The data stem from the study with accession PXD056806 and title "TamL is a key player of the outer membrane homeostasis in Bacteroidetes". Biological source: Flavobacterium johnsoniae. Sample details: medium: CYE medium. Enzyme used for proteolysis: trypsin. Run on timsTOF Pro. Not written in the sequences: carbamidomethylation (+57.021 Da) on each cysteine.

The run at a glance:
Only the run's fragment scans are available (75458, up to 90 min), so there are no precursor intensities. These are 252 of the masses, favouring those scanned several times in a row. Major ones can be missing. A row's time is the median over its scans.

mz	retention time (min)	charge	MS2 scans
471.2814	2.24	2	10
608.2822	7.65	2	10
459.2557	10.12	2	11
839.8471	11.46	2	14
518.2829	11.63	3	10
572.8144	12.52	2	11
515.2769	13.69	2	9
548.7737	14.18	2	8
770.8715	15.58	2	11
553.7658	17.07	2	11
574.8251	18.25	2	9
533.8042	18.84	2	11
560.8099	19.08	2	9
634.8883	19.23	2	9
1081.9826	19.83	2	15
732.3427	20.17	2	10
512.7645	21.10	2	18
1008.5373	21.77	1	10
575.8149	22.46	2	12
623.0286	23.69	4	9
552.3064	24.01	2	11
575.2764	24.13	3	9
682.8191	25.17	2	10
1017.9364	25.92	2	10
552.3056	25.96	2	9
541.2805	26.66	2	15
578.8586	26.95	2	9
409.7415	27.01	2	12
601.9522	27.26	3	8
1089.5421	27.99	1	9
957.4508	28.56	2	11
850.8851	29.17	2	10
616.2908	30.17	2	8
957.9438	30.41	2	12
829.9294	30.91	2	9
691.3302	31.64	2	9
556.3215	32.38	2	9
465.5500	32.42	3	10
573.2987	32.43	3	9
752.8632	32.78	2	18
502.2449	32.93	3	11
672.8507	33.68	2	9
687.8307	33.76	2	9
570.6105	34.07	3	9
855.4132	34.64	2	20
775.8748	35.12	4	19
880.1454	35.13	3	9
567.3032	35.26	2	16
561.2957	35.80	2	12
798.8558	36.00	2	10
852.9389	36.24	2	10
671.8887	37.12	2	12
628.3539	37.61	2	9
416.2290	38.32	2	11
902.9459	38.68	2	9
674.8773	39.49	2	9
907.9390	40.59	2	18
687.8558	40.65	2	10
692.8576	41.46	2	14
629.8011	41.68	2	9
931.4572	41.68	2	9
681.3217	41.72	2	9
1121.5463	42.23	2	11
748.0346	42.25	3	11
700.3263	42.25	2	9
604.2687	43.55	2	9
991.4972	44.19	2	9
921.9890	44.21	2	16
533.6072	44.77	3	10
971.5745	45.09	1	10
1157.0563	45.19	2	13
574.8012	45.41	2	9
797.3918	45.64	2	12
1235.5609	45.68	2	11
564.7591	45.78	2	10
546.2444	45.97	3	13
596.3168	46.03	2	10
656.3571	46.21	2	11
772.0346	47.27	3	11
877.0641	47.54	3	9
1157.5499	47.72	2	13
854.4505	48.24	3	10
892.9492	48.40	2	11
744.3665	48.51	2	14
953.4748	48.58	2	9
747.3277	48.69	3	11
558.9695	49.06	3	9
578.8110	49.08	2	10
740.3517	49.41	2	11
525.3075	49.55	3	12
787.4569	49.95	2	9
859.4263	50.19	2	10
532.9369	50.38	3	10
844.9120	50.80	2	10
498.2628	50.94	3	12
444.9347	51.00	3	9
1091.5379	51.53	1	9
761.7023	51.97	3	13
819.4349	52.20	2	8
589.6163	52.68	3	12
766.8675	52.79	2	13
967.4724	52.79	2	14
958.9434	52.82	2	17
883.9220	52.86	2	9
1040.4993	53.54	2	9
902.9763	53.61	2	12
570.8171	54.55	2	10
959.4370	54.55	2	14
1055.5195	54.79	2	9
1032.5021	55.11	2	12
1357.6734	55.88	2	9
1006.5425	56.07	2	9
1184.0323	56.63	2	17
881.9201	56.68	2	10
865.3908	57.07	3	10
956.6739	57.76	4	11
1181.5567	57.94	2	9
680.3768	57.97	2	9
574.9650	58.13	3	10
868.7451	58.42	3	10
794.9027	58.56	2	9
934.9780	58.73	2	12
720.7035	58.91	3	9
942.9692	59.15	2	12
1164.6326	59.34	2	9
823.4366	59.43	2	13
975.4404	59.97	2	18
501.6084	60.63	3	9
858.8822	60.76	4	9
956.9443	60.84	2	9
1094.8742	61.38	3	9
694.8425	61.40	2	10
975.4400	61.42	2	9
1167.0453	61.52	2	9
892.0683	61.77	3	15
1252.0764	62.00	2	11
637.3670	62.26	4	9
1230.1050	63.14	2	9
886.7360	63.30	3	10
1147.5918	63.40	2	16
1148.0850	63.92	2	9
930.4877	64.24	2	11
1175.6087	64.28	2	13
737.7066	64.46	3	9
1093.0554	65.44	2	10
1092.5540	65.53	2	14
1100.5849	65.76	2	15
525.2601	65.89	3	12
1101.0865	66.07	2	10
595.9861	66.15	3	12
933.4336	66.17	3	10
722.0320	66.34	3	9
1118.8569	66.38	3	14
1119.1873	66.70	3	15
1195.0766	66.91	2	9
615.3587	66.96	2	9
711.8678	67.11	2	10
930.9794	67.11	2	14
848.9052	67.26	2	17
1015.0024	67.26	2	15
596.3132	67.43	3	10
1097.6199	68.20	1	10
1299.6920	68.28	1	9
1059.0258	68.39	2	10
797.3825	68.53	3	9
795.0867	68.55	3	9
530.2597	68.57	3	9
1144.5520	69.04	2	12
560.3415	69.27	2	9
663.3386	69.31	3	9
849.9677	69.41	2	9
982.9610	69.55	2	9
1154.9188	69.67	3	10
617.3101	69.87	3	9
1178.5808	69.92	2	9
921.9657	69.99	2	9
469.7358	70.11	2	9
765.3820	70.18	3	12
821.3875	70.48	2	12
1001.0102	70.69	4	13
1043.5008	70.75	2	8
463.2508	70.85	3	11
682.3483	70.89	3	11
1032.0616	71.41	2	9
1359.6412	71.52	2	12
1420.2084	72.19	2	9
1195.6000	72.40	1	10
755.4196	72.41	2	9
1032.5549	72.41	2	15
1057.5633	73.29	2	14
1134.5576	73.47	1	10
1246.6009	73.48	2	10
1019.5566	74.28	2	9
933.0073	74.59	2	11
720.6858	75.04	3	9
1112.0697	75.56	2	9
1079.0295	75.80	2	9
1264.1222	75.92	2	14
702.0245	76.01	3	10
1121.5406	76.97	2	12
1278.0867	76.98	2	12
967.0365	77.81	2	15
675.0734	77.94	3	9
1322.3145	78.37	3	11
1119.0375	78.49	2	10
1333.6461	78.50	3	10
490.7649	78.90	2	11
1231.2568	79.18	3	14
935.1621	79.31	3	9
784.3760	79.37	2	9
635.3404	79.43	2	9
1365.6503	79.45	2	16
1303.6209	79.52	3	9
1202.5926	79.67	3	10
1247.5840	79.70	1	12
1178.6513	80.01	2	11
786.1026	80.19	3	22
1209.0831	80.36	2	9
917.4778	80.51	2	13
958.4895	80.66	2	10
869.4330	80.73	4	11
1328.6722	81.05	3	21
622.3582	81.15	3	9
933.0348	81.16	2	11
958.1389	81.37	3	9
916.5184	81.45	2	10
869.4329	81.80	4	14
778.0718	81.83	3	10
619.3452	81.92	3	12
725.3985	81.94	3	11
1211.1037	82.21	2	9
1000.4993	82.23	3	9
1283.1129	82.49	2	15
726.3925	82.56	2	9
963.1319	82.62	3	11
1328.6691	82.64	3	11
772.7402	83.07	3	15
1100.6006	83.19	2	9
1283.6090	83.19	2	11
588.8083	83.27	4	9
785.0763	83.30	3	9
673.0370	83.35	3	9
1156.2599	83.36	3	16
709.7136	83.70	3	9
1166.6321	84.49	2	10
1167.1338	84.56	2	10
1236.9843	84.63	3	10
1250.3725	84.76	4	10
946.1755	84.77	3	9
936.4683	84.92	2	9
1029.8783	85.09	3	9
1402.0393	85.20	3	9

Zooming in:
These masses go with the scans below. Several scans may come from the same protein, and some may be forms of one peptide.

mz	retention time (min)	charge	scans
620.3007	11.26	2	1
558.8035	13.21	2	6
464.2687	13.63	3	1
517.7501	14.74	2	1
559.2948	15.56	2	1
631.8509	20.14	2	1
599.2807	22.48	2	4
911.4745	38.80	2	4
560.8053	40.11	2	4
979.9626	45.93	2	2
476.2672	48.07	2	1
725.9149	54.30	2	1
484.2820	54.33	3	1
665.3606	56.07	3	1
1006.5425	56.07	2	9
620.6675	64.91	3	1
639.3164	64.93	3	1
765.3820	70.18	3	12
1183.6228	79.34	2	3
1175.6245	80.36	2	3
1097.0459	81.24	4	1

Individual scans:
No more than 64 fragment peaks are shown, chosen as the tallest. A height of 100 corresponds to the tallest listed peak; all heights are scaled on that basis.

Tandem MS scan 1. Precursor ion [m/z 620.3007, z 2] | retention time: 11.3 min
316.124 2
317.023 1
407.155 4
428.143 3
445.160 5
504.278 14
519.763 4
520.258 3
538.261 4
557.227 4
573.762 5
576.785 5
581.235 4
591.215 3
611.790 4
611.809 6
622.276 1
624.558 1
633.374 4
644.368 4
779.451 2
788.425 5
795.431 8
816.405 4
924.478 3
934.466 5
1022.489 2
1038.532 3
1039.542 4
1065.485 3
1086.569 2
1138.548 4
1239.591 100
What it could be:
  SNNEYKISER: secure, 99%
Source protein: SusC-like TonB-dependent receptor (Fjoh_3525, A5FE36)
Peak identities:
316.124: b3
407.155: int(NEY)
428.143: b4-NH3
504.278: y4
519.763: y8 2+
576.785: y9 2+
611.790: p-NH3 2+
795.431: y6
924.478: y7
1038.532: y8
1039.542: y8 iso1
1065.485: b9
1239.591: p

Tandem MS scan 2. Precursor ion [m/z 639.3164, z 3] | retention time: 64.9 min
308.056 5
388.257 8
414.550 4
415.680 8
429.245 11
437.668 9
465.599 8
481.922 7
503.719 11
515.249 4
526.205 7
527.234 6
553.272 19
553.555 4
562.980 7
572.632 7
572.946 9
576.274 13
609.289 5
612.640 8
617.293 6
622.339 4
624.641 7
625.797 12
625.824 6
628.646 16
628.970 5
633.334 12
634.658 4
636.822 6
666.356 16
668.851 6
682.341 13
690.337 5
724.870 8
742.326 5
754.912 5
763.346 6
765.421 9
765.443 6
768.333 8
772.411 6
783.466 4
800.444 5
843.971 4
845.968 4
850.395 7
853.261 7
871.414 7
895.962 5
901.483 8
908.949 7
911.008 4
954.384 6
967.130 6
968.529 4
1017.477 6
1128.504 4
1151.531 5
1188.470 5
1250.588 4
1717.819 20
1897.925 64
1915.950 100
What it could be:
  EAGDTALKEVVVIGYGTR with a calcium ion in place of two protons (+37.947 Da); the site is not settled: uncertain, 40%
Source protein: SusC-like TonB-dependent receptor (Fjoh_3525, A5FE36), if the peptide is right
Peak identities:
553.272: y5
576.274: b11 2+
617.293: b12-NH3 2+
625.797: b12 2+
666.356: y6
682.341: b13 2+
765.421: y7
772.411: y14 2+
871.414: b17 2+
1151.531: b11
1250.588: b12
1915.950: p

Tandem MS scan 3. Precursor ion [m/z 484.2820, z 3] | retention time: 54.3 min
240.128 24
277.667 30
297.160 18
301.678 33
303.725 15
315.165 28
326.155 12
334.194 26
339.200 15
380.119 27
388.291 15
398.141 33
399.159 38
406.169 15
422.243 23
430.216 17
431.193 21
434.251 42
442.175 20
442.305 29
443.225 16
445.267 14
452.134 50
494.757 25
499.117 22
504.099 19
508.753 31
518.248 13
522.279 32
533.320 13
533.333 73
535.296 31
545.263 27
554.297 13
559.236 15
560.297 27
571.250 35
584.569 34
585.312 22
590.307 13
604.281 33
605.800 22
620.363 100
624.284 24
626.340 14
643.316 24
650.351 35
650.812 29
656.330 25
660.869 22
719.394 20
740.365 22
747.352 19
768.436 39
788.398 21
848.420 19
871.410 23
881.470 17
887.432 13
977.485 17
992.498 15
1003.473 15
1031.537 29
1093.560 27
What it could be:
  LKLSQNFSVSSIK: probable, 90%
Source protein: SusC-like TonB-dependent receptor (Fjoh_3525, A5FE36)
Peak identities:
301.678: y6-H2O 2+
334.194: b6-NH3 2+
442.305: b4
533.333: y5
620.363: y6
660.869: y12-NH3 2+
881.470: y8
992.498: y9-NH3

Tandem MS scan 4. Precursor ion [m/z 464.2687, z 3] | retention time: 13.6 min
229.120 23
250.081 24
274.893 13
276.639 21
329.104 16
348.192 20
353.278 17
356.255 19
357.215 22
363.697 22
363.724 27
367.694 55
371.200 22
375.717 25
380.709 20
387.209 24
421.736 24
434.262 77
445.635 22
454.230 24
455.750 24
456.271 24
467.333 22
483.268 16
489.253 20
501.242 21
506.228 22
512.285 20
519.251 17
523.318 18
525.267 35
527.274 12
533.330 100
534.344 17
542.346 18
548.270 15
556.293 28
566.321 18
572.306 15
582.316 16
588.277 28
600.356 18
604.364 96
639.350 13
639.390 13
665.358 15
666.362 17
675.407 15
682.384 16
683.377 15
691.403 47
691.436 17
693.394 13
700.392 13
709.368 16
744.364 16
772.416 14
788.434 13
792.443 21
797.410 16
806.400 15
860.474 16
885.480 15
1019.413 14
What it could be:
  KKIDNTSAVSSIK: uncertain, 45%
  KKIDNTSAVSSLK: uncertain, 45%
The I/L forms fit the peaks equally well.
Source protein: SusC-like TonB-dependent receptor (Fjoh_3525, A5FE36)
Peak identities (first sequence):
357.215: int(KID)
434.262: y4
533.330: y5
582.316: b5-NH3
604.364: y6
682.384: b6-H2O
683.377: b6-NH3
691.403: y7
700.392: b6
792.443: y8

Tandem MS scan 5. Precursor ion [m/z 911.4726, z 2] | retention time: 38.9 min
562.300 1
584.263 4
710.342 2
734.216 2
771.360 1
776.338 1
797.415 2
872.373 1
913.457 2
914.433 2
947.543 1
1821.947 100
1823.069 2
What it could be:
  IDNTSAVSSIKSEEITK: outside chance, 30%
  IDNTSAVSSLKSEEITK: outside chance, 30%
The I/L forms fit the peaks equally well.
Source protein: SusC-like TonB-dependent receptor (Fjoh_3525, A5FE36), if the peptide is right
Peak identities (first sequence):
584.263: b6-H2O
771.360: b8-NH3
797.415: y15 2+
947.543: y8
1821.947: p

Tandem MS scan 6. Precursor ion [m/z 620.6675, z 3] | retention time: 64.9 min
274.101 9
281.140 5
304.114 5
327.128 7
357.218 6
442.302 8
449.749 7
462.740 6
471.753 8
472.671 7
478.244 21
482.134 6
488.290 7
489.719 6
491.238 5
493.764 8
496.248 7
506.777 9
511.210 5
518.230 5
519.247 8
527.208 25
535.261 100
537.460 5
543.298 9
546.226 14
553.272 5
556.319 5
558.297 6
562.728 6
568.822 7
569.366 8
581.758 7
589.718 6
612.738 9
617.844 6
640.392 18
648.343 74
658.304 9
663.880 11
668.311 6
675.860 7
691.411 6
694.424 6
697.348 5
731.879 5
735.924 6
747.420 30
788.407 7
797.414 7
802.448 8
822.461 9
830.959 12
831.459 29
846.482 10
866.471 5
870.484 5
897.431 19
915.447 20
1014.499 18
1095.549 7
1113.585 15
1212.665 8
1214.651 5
What it could be: no reliable match

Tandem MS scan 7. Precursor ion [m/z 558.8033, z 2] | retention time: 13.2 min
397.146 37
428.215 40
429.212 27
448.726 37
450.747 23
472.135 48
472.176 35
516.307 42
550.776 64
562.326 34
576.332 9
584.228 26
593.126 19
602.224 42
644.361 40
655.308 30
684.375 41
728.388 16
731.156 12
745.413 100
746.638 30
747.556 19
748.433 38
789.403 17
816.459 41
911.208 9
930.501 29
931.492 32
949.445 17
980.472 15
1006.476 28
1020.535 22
What it could be:
  VSNATQAIQGK: secure, 99%
Source protein: SusC-like TonB-dependent receptor (Fjoh_3525, A5FE36)
Peak identities:
516.307: y5
644.361: y6
655.308: b7-NH3
728.388: y7-NH3
745.413: y7
816.459: y8
930.501: y9

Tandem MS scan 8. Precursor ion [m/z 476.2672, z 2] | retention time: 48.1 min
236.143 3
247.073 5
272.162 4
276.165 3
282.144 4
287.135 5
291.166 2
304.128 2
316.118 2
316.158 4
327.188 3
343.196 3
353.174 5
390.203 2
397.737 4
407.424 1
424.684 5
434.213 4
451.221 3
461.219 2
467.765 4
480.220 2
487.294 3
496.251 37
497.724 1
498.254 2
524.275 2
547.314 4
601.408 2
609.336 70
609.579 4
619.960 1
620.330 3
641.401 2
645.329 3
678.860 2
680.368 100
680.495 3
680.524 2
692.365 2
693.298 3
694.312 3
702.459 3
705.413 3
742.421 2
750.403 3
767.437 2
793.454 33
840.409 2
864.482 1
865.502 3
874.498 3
What it could be:
  SALAIYGTR: secure, 99%
Source protein: SusC-like TonB-dependent receptor (Fjoh_3525, A5FE36)
Peak identities:
272.162: b3
276.165: y2
316.158: y3-NH3
343.196: b4
496.251: y4
609.336: y5
680.368: y6
793.454: y7
864.482: y8

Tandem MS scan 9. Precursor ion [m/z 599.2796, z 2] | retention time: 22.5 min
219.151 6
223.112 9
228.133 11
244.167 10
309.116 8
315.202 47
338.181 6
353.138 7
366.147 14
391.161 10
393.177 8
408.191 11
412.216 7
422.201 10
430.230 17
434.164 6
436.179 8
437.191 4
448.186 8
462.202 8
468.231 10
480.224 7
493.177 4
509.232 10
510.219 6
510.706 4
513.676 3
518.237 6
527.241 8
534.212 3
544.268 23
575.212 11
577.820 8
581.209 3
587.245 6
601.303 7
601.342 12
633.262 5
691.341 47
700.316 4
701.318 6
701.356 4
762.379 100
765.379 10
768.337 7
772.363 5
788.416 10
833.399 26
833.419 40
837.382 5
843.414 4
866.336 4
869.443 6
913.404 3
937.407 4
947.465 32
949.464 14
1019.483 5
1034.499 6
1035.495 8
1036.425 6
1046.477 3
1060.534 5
What it could be:
  YSNAAFNDPAK: secure, 99%
Source protein: SusC-like TonB-dependent receptor (Fjoh_3525, A5FE36)
Peak identities:
223.112: a2
315.202: y3
408.191: a4
412.216: y4-H2O
430.230: y4
436.179: b4
448.186: int(AFND)
509.232: y10-NH3 2+
527.241: y5-NH3
544.268: y5
691.341: y6
762.379: y7
768.337: b7
833.419: y8
866.336: b8-NH3
947.465: y9
1034.499: y10
1035.495: y10 iso1

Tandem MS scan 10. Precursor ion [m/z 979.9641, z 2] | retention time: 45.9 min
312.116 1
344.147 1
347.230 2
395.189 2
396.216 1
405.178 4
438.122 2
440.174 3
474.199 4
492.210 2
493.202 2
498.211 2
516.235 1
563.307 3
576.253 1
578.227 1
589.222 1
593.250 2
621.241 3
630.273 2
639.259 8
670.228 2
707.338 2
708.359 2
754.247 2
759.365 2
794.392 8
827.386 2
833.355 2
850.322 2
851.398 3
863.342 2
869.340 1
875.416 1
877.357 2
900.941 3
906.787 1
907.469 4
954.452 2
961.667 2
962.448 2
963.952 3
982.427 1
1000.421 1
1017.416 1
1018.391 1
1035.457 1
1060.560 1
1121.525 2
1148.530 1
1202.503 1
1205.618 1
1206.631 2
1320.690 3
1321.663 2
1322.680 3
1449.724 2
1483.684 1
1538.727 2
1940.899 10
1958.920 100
What it could be:
  TGTYSENN(+0.98)LALSGSSESIK: probable, 90%
Source protein: SusC-like TonB-dependent receptor (Fjoh_3525, A5FE36)
Peak identities:
347.230: y3
405.178: b4-H2O
492.210: b5-H2O
563.307: y5
621.241: b6-H2O
639.259: b6
794.392: y8
850.322: b8-H2O
900.941: y17 2+
907.469: y9
1148.530: b11-NH3
1206.631: y12
1320.690: y13
1449.724: y14
1483.684: b15
1958.920: p

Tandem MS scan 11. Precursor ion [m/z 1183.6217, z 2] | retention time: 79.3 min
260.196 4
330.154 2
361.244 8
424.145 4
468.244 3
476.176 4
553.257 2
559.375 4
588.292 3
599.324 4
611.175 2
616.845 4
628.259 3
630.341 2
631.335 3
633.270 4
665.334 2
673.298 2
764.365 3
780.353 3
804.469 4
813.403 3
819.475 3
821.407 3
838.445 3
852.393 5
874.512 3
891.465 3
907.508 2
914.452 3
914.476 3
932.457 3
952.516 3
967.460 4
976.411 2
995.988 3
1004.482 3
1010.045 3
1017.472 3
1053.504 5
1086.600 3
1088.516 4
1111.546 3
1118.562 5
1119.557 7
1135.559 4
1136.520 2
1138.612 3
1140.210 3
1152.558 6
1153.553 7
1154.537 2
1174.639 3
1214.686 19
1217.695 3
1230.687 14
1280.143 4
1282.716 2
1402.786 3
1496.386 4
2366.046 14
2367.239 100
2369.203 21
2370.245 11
What it could be:
  ISM(+15.99)LGFDSVSVPATAAPMTITLK: probable, 90%
Source protein: SusC-like TonB-dependent receptor (Fjoh_3525, A5FE36)
Peak identities:
260.196: y2
330.154: b3-H2O
361.244: y3
599.324: y12-NH3 2+
665.334: b6
780.353: b7
874.512: y8
1010.045: y20 2+
1053.504: b10
1118.562: y22-NH3 2+
1152.558: b11
1153.553: b11 iso1
1214.686: y12

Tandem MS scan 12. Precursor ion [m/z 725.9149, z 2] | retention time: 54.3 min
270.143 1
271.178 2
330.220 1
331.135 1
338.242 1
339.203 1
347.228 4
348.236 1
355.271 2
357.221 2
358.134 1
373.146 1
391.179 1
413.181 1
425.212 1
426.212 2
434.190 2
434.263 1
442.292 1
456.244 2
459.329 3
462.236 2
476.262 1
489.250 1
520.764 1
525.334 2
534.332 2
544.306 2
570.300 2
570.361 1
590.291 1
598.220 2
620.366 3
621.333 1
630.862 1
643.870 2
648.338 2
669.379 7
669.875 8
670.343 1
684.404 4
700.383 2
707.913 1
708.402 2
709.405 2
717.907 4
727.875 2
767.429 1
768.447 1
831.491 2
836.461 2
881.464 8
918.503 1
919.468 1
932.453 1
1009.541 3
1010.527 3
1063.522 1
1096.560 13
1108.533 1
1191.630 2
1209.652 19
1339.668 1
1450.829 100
What it could be:
  LKLSQNFSVSSIK: secure, 99%
Source protein: SusC-like TonB-dependent receptor (Fjoh_3525, A5FE36)
Peak identities:
338.242: b3-NH3
347.228: y3
355.271: b3
434.263: y4
570.361: b5
620.366: y6
643.870: b12-H2O 2+
669.379: y12 2+
669.875: y12 2+ iso1
684.404: b6
767.429: y7
881.464: y8
918.503: b8
1009.541: y9
1096.560: y10
1191.630: b11
1209.652: y11
1450.829: p

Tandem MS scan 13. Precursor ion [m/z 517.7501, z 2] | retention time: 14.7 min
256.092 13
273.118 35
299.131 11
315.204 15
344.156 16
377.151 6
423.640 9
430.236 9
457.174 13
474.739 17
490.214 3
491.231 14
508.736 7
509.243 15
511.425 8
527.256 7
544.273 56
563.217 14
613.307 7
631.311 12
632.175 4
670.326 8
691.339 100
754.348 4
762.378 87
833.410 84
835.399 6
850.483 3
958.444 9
Relative to scan 9, the neutral mass is about 163.06 Da lighter. Shared peaks include that scan's y3, y4, y5, y6, y7 and y8. Moved by the same mass: that scan's b4 to 273.118 (b3 here).
What it could be:
  SNAAFNDPAK: secure, 99%
Source protein: SusC-like TonB-dependent receptor (Fjoh_3525, A5FE36)
Peak identities:
256.092: b3-NH3
273.118: b3
315.204: y3
344.156: b4
430.236: y4
491.231: b5
508.736: p-H2O 2+
509.243: p-NH3 2+
527.256: y5-NH3
544.273: y5
691.339: y6
762.378: y7
833.410: y8

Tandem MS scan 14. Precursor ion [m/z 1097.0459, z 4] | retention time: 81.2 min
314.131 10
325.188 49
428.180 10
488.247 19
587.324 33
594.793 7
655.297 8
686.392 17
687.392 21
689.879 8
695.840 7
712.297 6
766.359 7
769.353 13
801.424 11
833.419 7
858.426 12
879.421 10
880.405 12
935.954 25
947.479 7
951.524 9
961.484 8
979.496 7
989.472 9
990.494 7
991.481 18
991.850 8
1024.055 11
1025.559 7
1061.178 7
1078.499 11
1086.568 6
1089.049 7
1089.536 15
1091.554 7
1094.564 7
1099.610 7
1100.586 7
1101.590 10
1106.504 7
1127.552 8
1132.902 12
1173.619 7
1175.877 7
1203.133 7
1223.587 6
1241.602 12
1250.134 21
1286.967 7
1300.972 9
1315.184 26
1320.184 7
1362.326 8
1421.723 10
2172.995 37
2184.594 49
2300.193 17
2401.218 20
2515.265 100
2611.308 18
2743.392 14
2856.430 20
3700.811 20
What it could be:
  NPLYVVDGMPTDNINNINTNDITSYEVLKDASALAIYGTR: probable, 90%
Source protein: SusC-like TonB-dependent receptor (Fjoh_3525, A5FE36)
Peak identities:
325.188: b3
488.247: b4
587.324: b5
686.392: b6
689.879: y13 2+
801.424: b7
858.426: b8
951.524: y9
961.484: a9
979.496: y18 2+
989.472: b9
990.494: y27 3+
1132.902: y31 3+
2300.193: y21
2401.218: y22
2515.265: y23
2611.308: y24-NH3
2856.430: y26

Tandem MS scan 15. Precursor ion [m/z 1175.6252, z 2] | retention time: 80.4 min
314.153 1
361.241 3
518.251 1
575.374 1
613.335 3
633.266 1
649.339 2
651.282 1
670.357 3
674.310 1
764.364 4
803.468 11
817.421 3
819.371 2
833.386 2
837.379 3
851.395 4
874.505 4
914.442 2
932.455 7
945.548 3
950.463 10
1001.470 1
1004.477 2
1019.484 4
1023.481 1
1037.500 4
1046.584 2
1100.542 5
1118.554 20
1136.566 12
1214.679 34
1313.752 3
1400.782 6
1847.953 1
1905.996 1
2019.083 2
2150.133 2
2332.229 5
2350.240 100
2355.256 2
Compared with scan 11, this peptide measures about 15.99 Da lighter. The peaks in common include that scan's y3, y8 and y12. Shifted by that mass: scan 11's b6 to 649.339, b7 to 764.364, b10 to 1037.500, b11 to 1136.566.
What it could be:
  ISMLGFDSVSVPATAAPMTITLK: secure, 99%
Source protein: SusC-like TonB-dependent receptor (Fjoh_3525, A5FE36)
Peak identities:
314.153: b3-H2O
361.241: y3
575.374: y5
649.339: b6
764.364: b7
803.468: y7
833.386: b8-H2O
851.395: b8
874.505: y8
932.455: b9-H2O
945.548: y9
950.463: b9
1019.484: b10-H2O
1037.500: b10
1046.584: y10
1118.554: b11-H2O
1136.566: b11
1214.679: y12
1313.752: y13
1400.782: y14
1905.996: y19
2019.083: y20
2150.133: y21
2350.240: p

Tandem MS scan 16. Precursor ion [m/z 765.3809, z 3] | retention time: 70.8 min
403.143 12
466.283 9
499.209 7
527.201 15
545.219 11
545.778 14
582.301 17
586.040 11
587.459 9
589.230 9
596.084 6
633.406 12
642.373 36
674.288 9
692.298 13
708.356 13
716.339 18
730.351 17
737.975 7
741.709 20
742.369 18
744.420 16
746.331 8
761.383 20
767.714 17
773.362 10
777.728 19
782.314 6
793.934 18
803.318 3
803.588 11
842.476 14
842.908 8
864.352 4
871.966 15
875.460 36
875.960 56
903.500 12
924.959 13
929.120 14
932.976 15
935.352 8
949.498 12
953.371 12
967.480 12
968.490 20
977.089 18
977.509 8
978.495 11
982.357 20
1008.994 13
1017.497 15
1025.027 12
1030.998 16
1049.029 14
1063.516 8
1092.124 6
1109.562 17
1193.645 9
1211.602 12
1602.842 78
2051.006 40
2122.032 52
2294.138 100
What it could be:
  ATADADFDGNFTINAKPGDILK: probable, 90%
Source protein: SusC-like TonB-dependent receptor (Fjoh_3525, A5FE36)
Peak identities:
527.201: b6-H2O
545.219: b6
642.373: y6
692.298: b7
744.420: y14 2+
875.460: y16 2+
875.960: y16 2+ iso1
932.976: y17 2+
968.490: y18 2+
1017.497: y19-NH3 2+
1602.842: y15
2051.006: y19
2122.032: y20
2294.138: p

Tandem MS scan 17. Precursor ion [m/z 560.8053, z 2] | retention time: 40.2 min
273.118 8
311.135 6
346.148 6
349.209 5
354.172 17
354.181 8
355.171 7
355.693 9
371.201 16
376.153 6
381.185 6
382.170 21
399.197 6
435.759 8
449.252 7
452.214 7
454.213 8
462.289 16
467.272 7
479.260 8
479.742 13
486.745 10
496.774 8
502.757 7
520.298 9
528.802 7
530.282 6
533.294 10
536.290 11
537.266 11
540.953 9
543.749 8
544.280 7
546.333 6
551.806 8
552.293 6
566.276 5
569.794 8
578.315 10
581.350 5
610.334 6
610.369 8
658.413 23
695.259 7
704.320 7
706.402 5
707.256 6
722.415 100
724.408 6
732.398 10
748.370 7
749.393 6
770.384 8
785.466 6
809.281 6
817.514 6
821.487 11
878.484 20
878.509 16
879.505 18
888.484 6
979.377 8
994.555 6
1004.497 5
What it could be:
  GANGVIM(+15.99)ITTK: secure, 99%
Source protein: SusC-like TonB-dependent receptor (Fjoh_3525, A5FE36)
Peak identities:
349.209: y3
381.185: b5-H2O
382.170: b5-NH3
399.197: b5
462.289: y4
496.774: y9 2+
551.806: p-H2O 2+
552.293: p-NH3 2+
658.413: y6-CH4SO
722.415: y6
821.487: y7
878.509: y8

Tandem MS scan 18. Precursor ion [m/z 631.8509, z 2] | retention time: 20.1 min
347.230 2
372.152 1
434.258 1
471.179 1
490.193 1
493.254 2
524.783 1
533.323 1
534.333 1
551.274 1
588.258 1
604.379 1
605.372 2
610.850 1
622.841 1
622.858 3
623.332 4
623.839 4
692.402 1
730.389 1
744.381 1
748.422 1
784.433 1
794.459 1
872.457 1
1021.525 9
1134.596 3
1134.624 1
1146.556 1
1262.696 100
What it could be:
  KIDNTSAVSSIK: uncertain, 45%
  KIDNTSAVSSLK: uncertain, 45%
The I/L forms fit the peaks equally well.
Source protein: SusC-like TonB-dependent receptor (Fjoh_3525, A5FE36)
Peak identities (first sequence):
347.230: y3
434.258: y4
493.254: b10-H2O 2+
533.323: y5
622.841: p-H2O 2+
623.332: p-NH3 2+
623.839: p-NH3 2+ iso1
1021.525: y10
1134.596: y11
1262.696: p

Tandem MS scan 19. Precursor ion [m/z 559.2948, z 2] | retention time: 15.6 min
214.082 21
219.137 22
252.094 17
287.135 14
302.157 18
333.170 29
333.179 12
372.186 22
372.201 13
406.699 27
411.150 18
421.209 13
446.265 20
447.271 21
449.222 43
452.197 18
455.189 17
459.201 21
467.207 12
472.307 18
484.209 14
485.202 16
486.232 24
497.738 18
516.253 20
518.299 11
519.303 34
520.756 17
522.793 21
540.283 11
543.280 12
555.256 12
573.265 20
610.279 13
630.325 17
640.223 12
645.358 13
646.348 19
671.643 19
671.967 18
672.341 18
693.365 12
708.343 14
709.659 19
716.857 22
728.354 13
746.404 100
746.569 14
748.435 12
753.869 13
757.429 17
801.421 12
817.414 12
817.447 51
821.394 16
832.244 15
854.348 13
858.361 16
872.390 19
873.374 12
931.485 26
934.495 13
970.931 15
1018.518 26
Compared with scan 7, the neutral mass is about 0.98 Da heavier. Shifted by that mass: scan 7's y6 to 645.358, y7 to 746.404, y8 to 817.447, y9 to 931.485.
What it could be:
  VSNATQAIQ(+0.98)GK: probable, 95%
Source protein: SusC-like TonB-dependent receptor (Fjoh_3525, A5FE36)
Peak identities:
287.135: int(NAT)
333.179: y3
372.186: b4
446.265: y4
645.358: y6
672.341: b7
746.404: y7
817.447: y8
931.485: y9
1018.518: y10

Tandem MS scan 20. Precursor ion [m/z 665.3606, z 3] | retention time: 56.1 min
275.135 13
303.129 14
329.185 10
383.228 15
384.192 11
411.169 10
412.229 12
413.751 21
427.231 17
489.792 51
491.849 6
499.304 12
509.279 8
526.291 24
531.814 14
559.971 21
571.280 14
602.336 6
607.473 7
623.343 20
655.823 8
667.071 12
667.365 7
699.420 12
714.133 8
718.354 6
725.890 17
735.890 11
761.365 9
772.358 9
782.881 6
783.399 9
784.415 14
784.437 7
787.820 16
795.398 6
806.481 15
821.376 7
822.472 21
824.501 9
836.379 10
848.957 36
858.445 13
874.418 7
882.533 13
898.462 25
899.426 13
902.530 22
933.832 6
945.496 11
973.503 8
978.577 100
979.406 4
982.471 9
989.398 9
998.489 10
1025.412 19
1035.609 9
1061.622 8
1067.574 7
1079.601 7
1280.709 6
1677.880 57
What it could be:
  AAGVQVTSSNTPGGT(-18.01)PSVIIR: outside chance, 30%
  AAGVQVTSSNTPGGTPS(-18.01)VIIR: outside chance, 5%
Localization is not certain.
Source protein: SusC-like TonB-dependent receptor (Fjoh_3525, A5FE36), if the peptide is right
Peak identities (first sequence):
303.129: int(SNT)
329.185: int(QVT)
427.231: b5
489.792: y10 2+
509.279: b6-NH3
526.291: b6
725.890: y15-H2O 2+
783.399: b9-H2O
784.415: y16 2+
806.481: y8-H2O
824.501: y8
978.577: y10
998.489: b11-H2O
1061.622: y11-H2O
1079.601: y11
1280.709: y13
1677.880: y17-H2O

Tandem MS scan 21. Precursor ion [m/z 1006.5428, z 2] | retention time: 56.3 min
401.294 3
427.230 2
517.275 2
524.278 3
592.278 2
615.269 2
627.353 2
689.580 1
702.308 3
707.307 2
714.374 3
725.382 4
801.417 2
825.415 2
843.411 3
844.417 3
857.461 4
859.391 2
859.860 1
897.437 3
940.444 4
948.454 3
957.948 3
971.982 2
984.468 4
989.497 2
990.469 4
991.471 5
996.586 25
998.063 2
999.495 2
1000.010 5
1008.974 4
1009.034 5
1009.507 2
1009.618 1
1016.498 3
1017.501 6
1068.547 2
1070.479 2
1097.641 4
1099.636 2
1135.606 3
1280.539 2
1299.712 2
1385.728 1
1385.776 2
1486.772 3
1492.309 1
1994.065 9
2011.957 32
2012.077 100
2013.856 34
What it could be:
  AAGVQVTSSNTPGGTPSVIIR: probable, 90%
Source protein: SusC-like TonB-dependent receptor (Fjoh_3525, A5FE36)
Peak identities:
401.294: y3
427.230: b5
627.353: b7
714.374: b8
801.417: b9
857.461: y17 2+
897.437: b10-H2O
996.586: y10
1016.498: b11
1097.641: y11
1385.728: y14
1486.772: y15
2012.077: p

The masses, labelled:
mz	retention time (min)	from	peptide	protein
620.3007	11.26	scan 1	SNNEYKISER	SusC-like TonB-dependent receptor (A5FE36)
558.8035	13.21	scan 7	VSNATQAIQGK	SusC-like TonB-dependent receptor (A5FE36)
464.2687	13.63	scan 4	KKIDNTSAVSSIK (I or L uncertain)	SusC-like TonB-dependent receptor (A5FE36)
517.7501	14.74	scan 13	SNAAFNDPAK	SusC-like TonB-dependent receptor (A5FE36)
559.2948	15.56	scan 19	VSNATQAIQ(+0.98)GK	SusC-like TonB-dependent receptor (A5FE36)
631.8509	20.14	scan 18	KIDNTSAVSSIK (I or L uncertain)	SusC-like TonB-dependent receptor (A5FE36)
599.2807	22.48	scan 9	YSNAAFNDPAK	SusC-like TonB-dependent receptor (A5FE36)
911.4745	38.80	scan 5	IDNTSAVSSIKSEEITK (only a guess)	SusC-like TonB-dependent receptor (A5FE36), if the peptide is right
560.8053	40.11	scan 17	GANGVIM(+15.99)ITTK	SusC-like TonB-dependent receptor (A5FE36)
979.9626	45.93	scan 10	TGTYSENN(+0.98)LALSGSSESIK	SusC-like TonB-dependent receptor (A5FE36)
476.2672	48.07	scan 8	SALAIYGTR	SusC-like TonB-dependent receptor (A5FE36)
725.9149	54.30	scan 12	LKLSQNFSVSSIK	SusC-like TonB-dependent receptor (A5FE36)
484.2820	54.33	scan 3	LKLSQNFSVSSIK	SusC-like TonB-dependent receptor (A5FE36)
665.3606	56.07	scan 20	AAGVQVTSSNTPGGT(-18.01)PSVIIR (only a guess)	SusC-like TonB-dependent receptor (A5FE36), if the peptide is right
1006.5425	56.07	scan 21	AAGVQVTSSNTPGGTPSVIIR	SusC-like TonB-dependent receptor (A5FE36)
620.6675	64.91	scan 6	unknown	-
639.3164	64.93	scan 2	EAGDTALKEVVVIGYGTR + a calcium ion in place of two protons (+37.947 Da) (site open) (only a guess)	SusC-like TonB-dependent receptor (A5FE36), if the peptide is right
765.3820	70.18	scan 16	ATADADFDGNFTINAKPGDILK	SusC-like TonB-dependent receptor (A5FE36)
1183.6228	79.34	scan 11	ISM(+15.99)LGFDSVSVPATAAPMTITLK	SusC-like TonB-dependent receptor (A5FE36)
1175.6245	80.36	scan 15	ISMLGFDSVSVPATAAPMTITLK	SusC-like TonB-dependent receptor (A5FE36)
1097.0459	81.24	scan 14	NPLYVVDGMPTDNINNINTNDITSYEVLKDASALAIYGTR	SusC-like TonB-dependent receptor (A5FE36)

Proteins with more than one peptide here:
- Scans 1, 3, 4, 7, 8, 9, 10, 11, 12, 13, 14, 15, 16, 17, 18, 19 and 21: 14 peptides of SusC-like TonB-dependent receptor (Fjoh_3525, A5FE36). These scans cover residues 49-93, 112-124, 133-164, 174-224, 258-268, 286-304 and 330-352 of its 1000 residues. Scans 2, 5 and 20 may belong here too.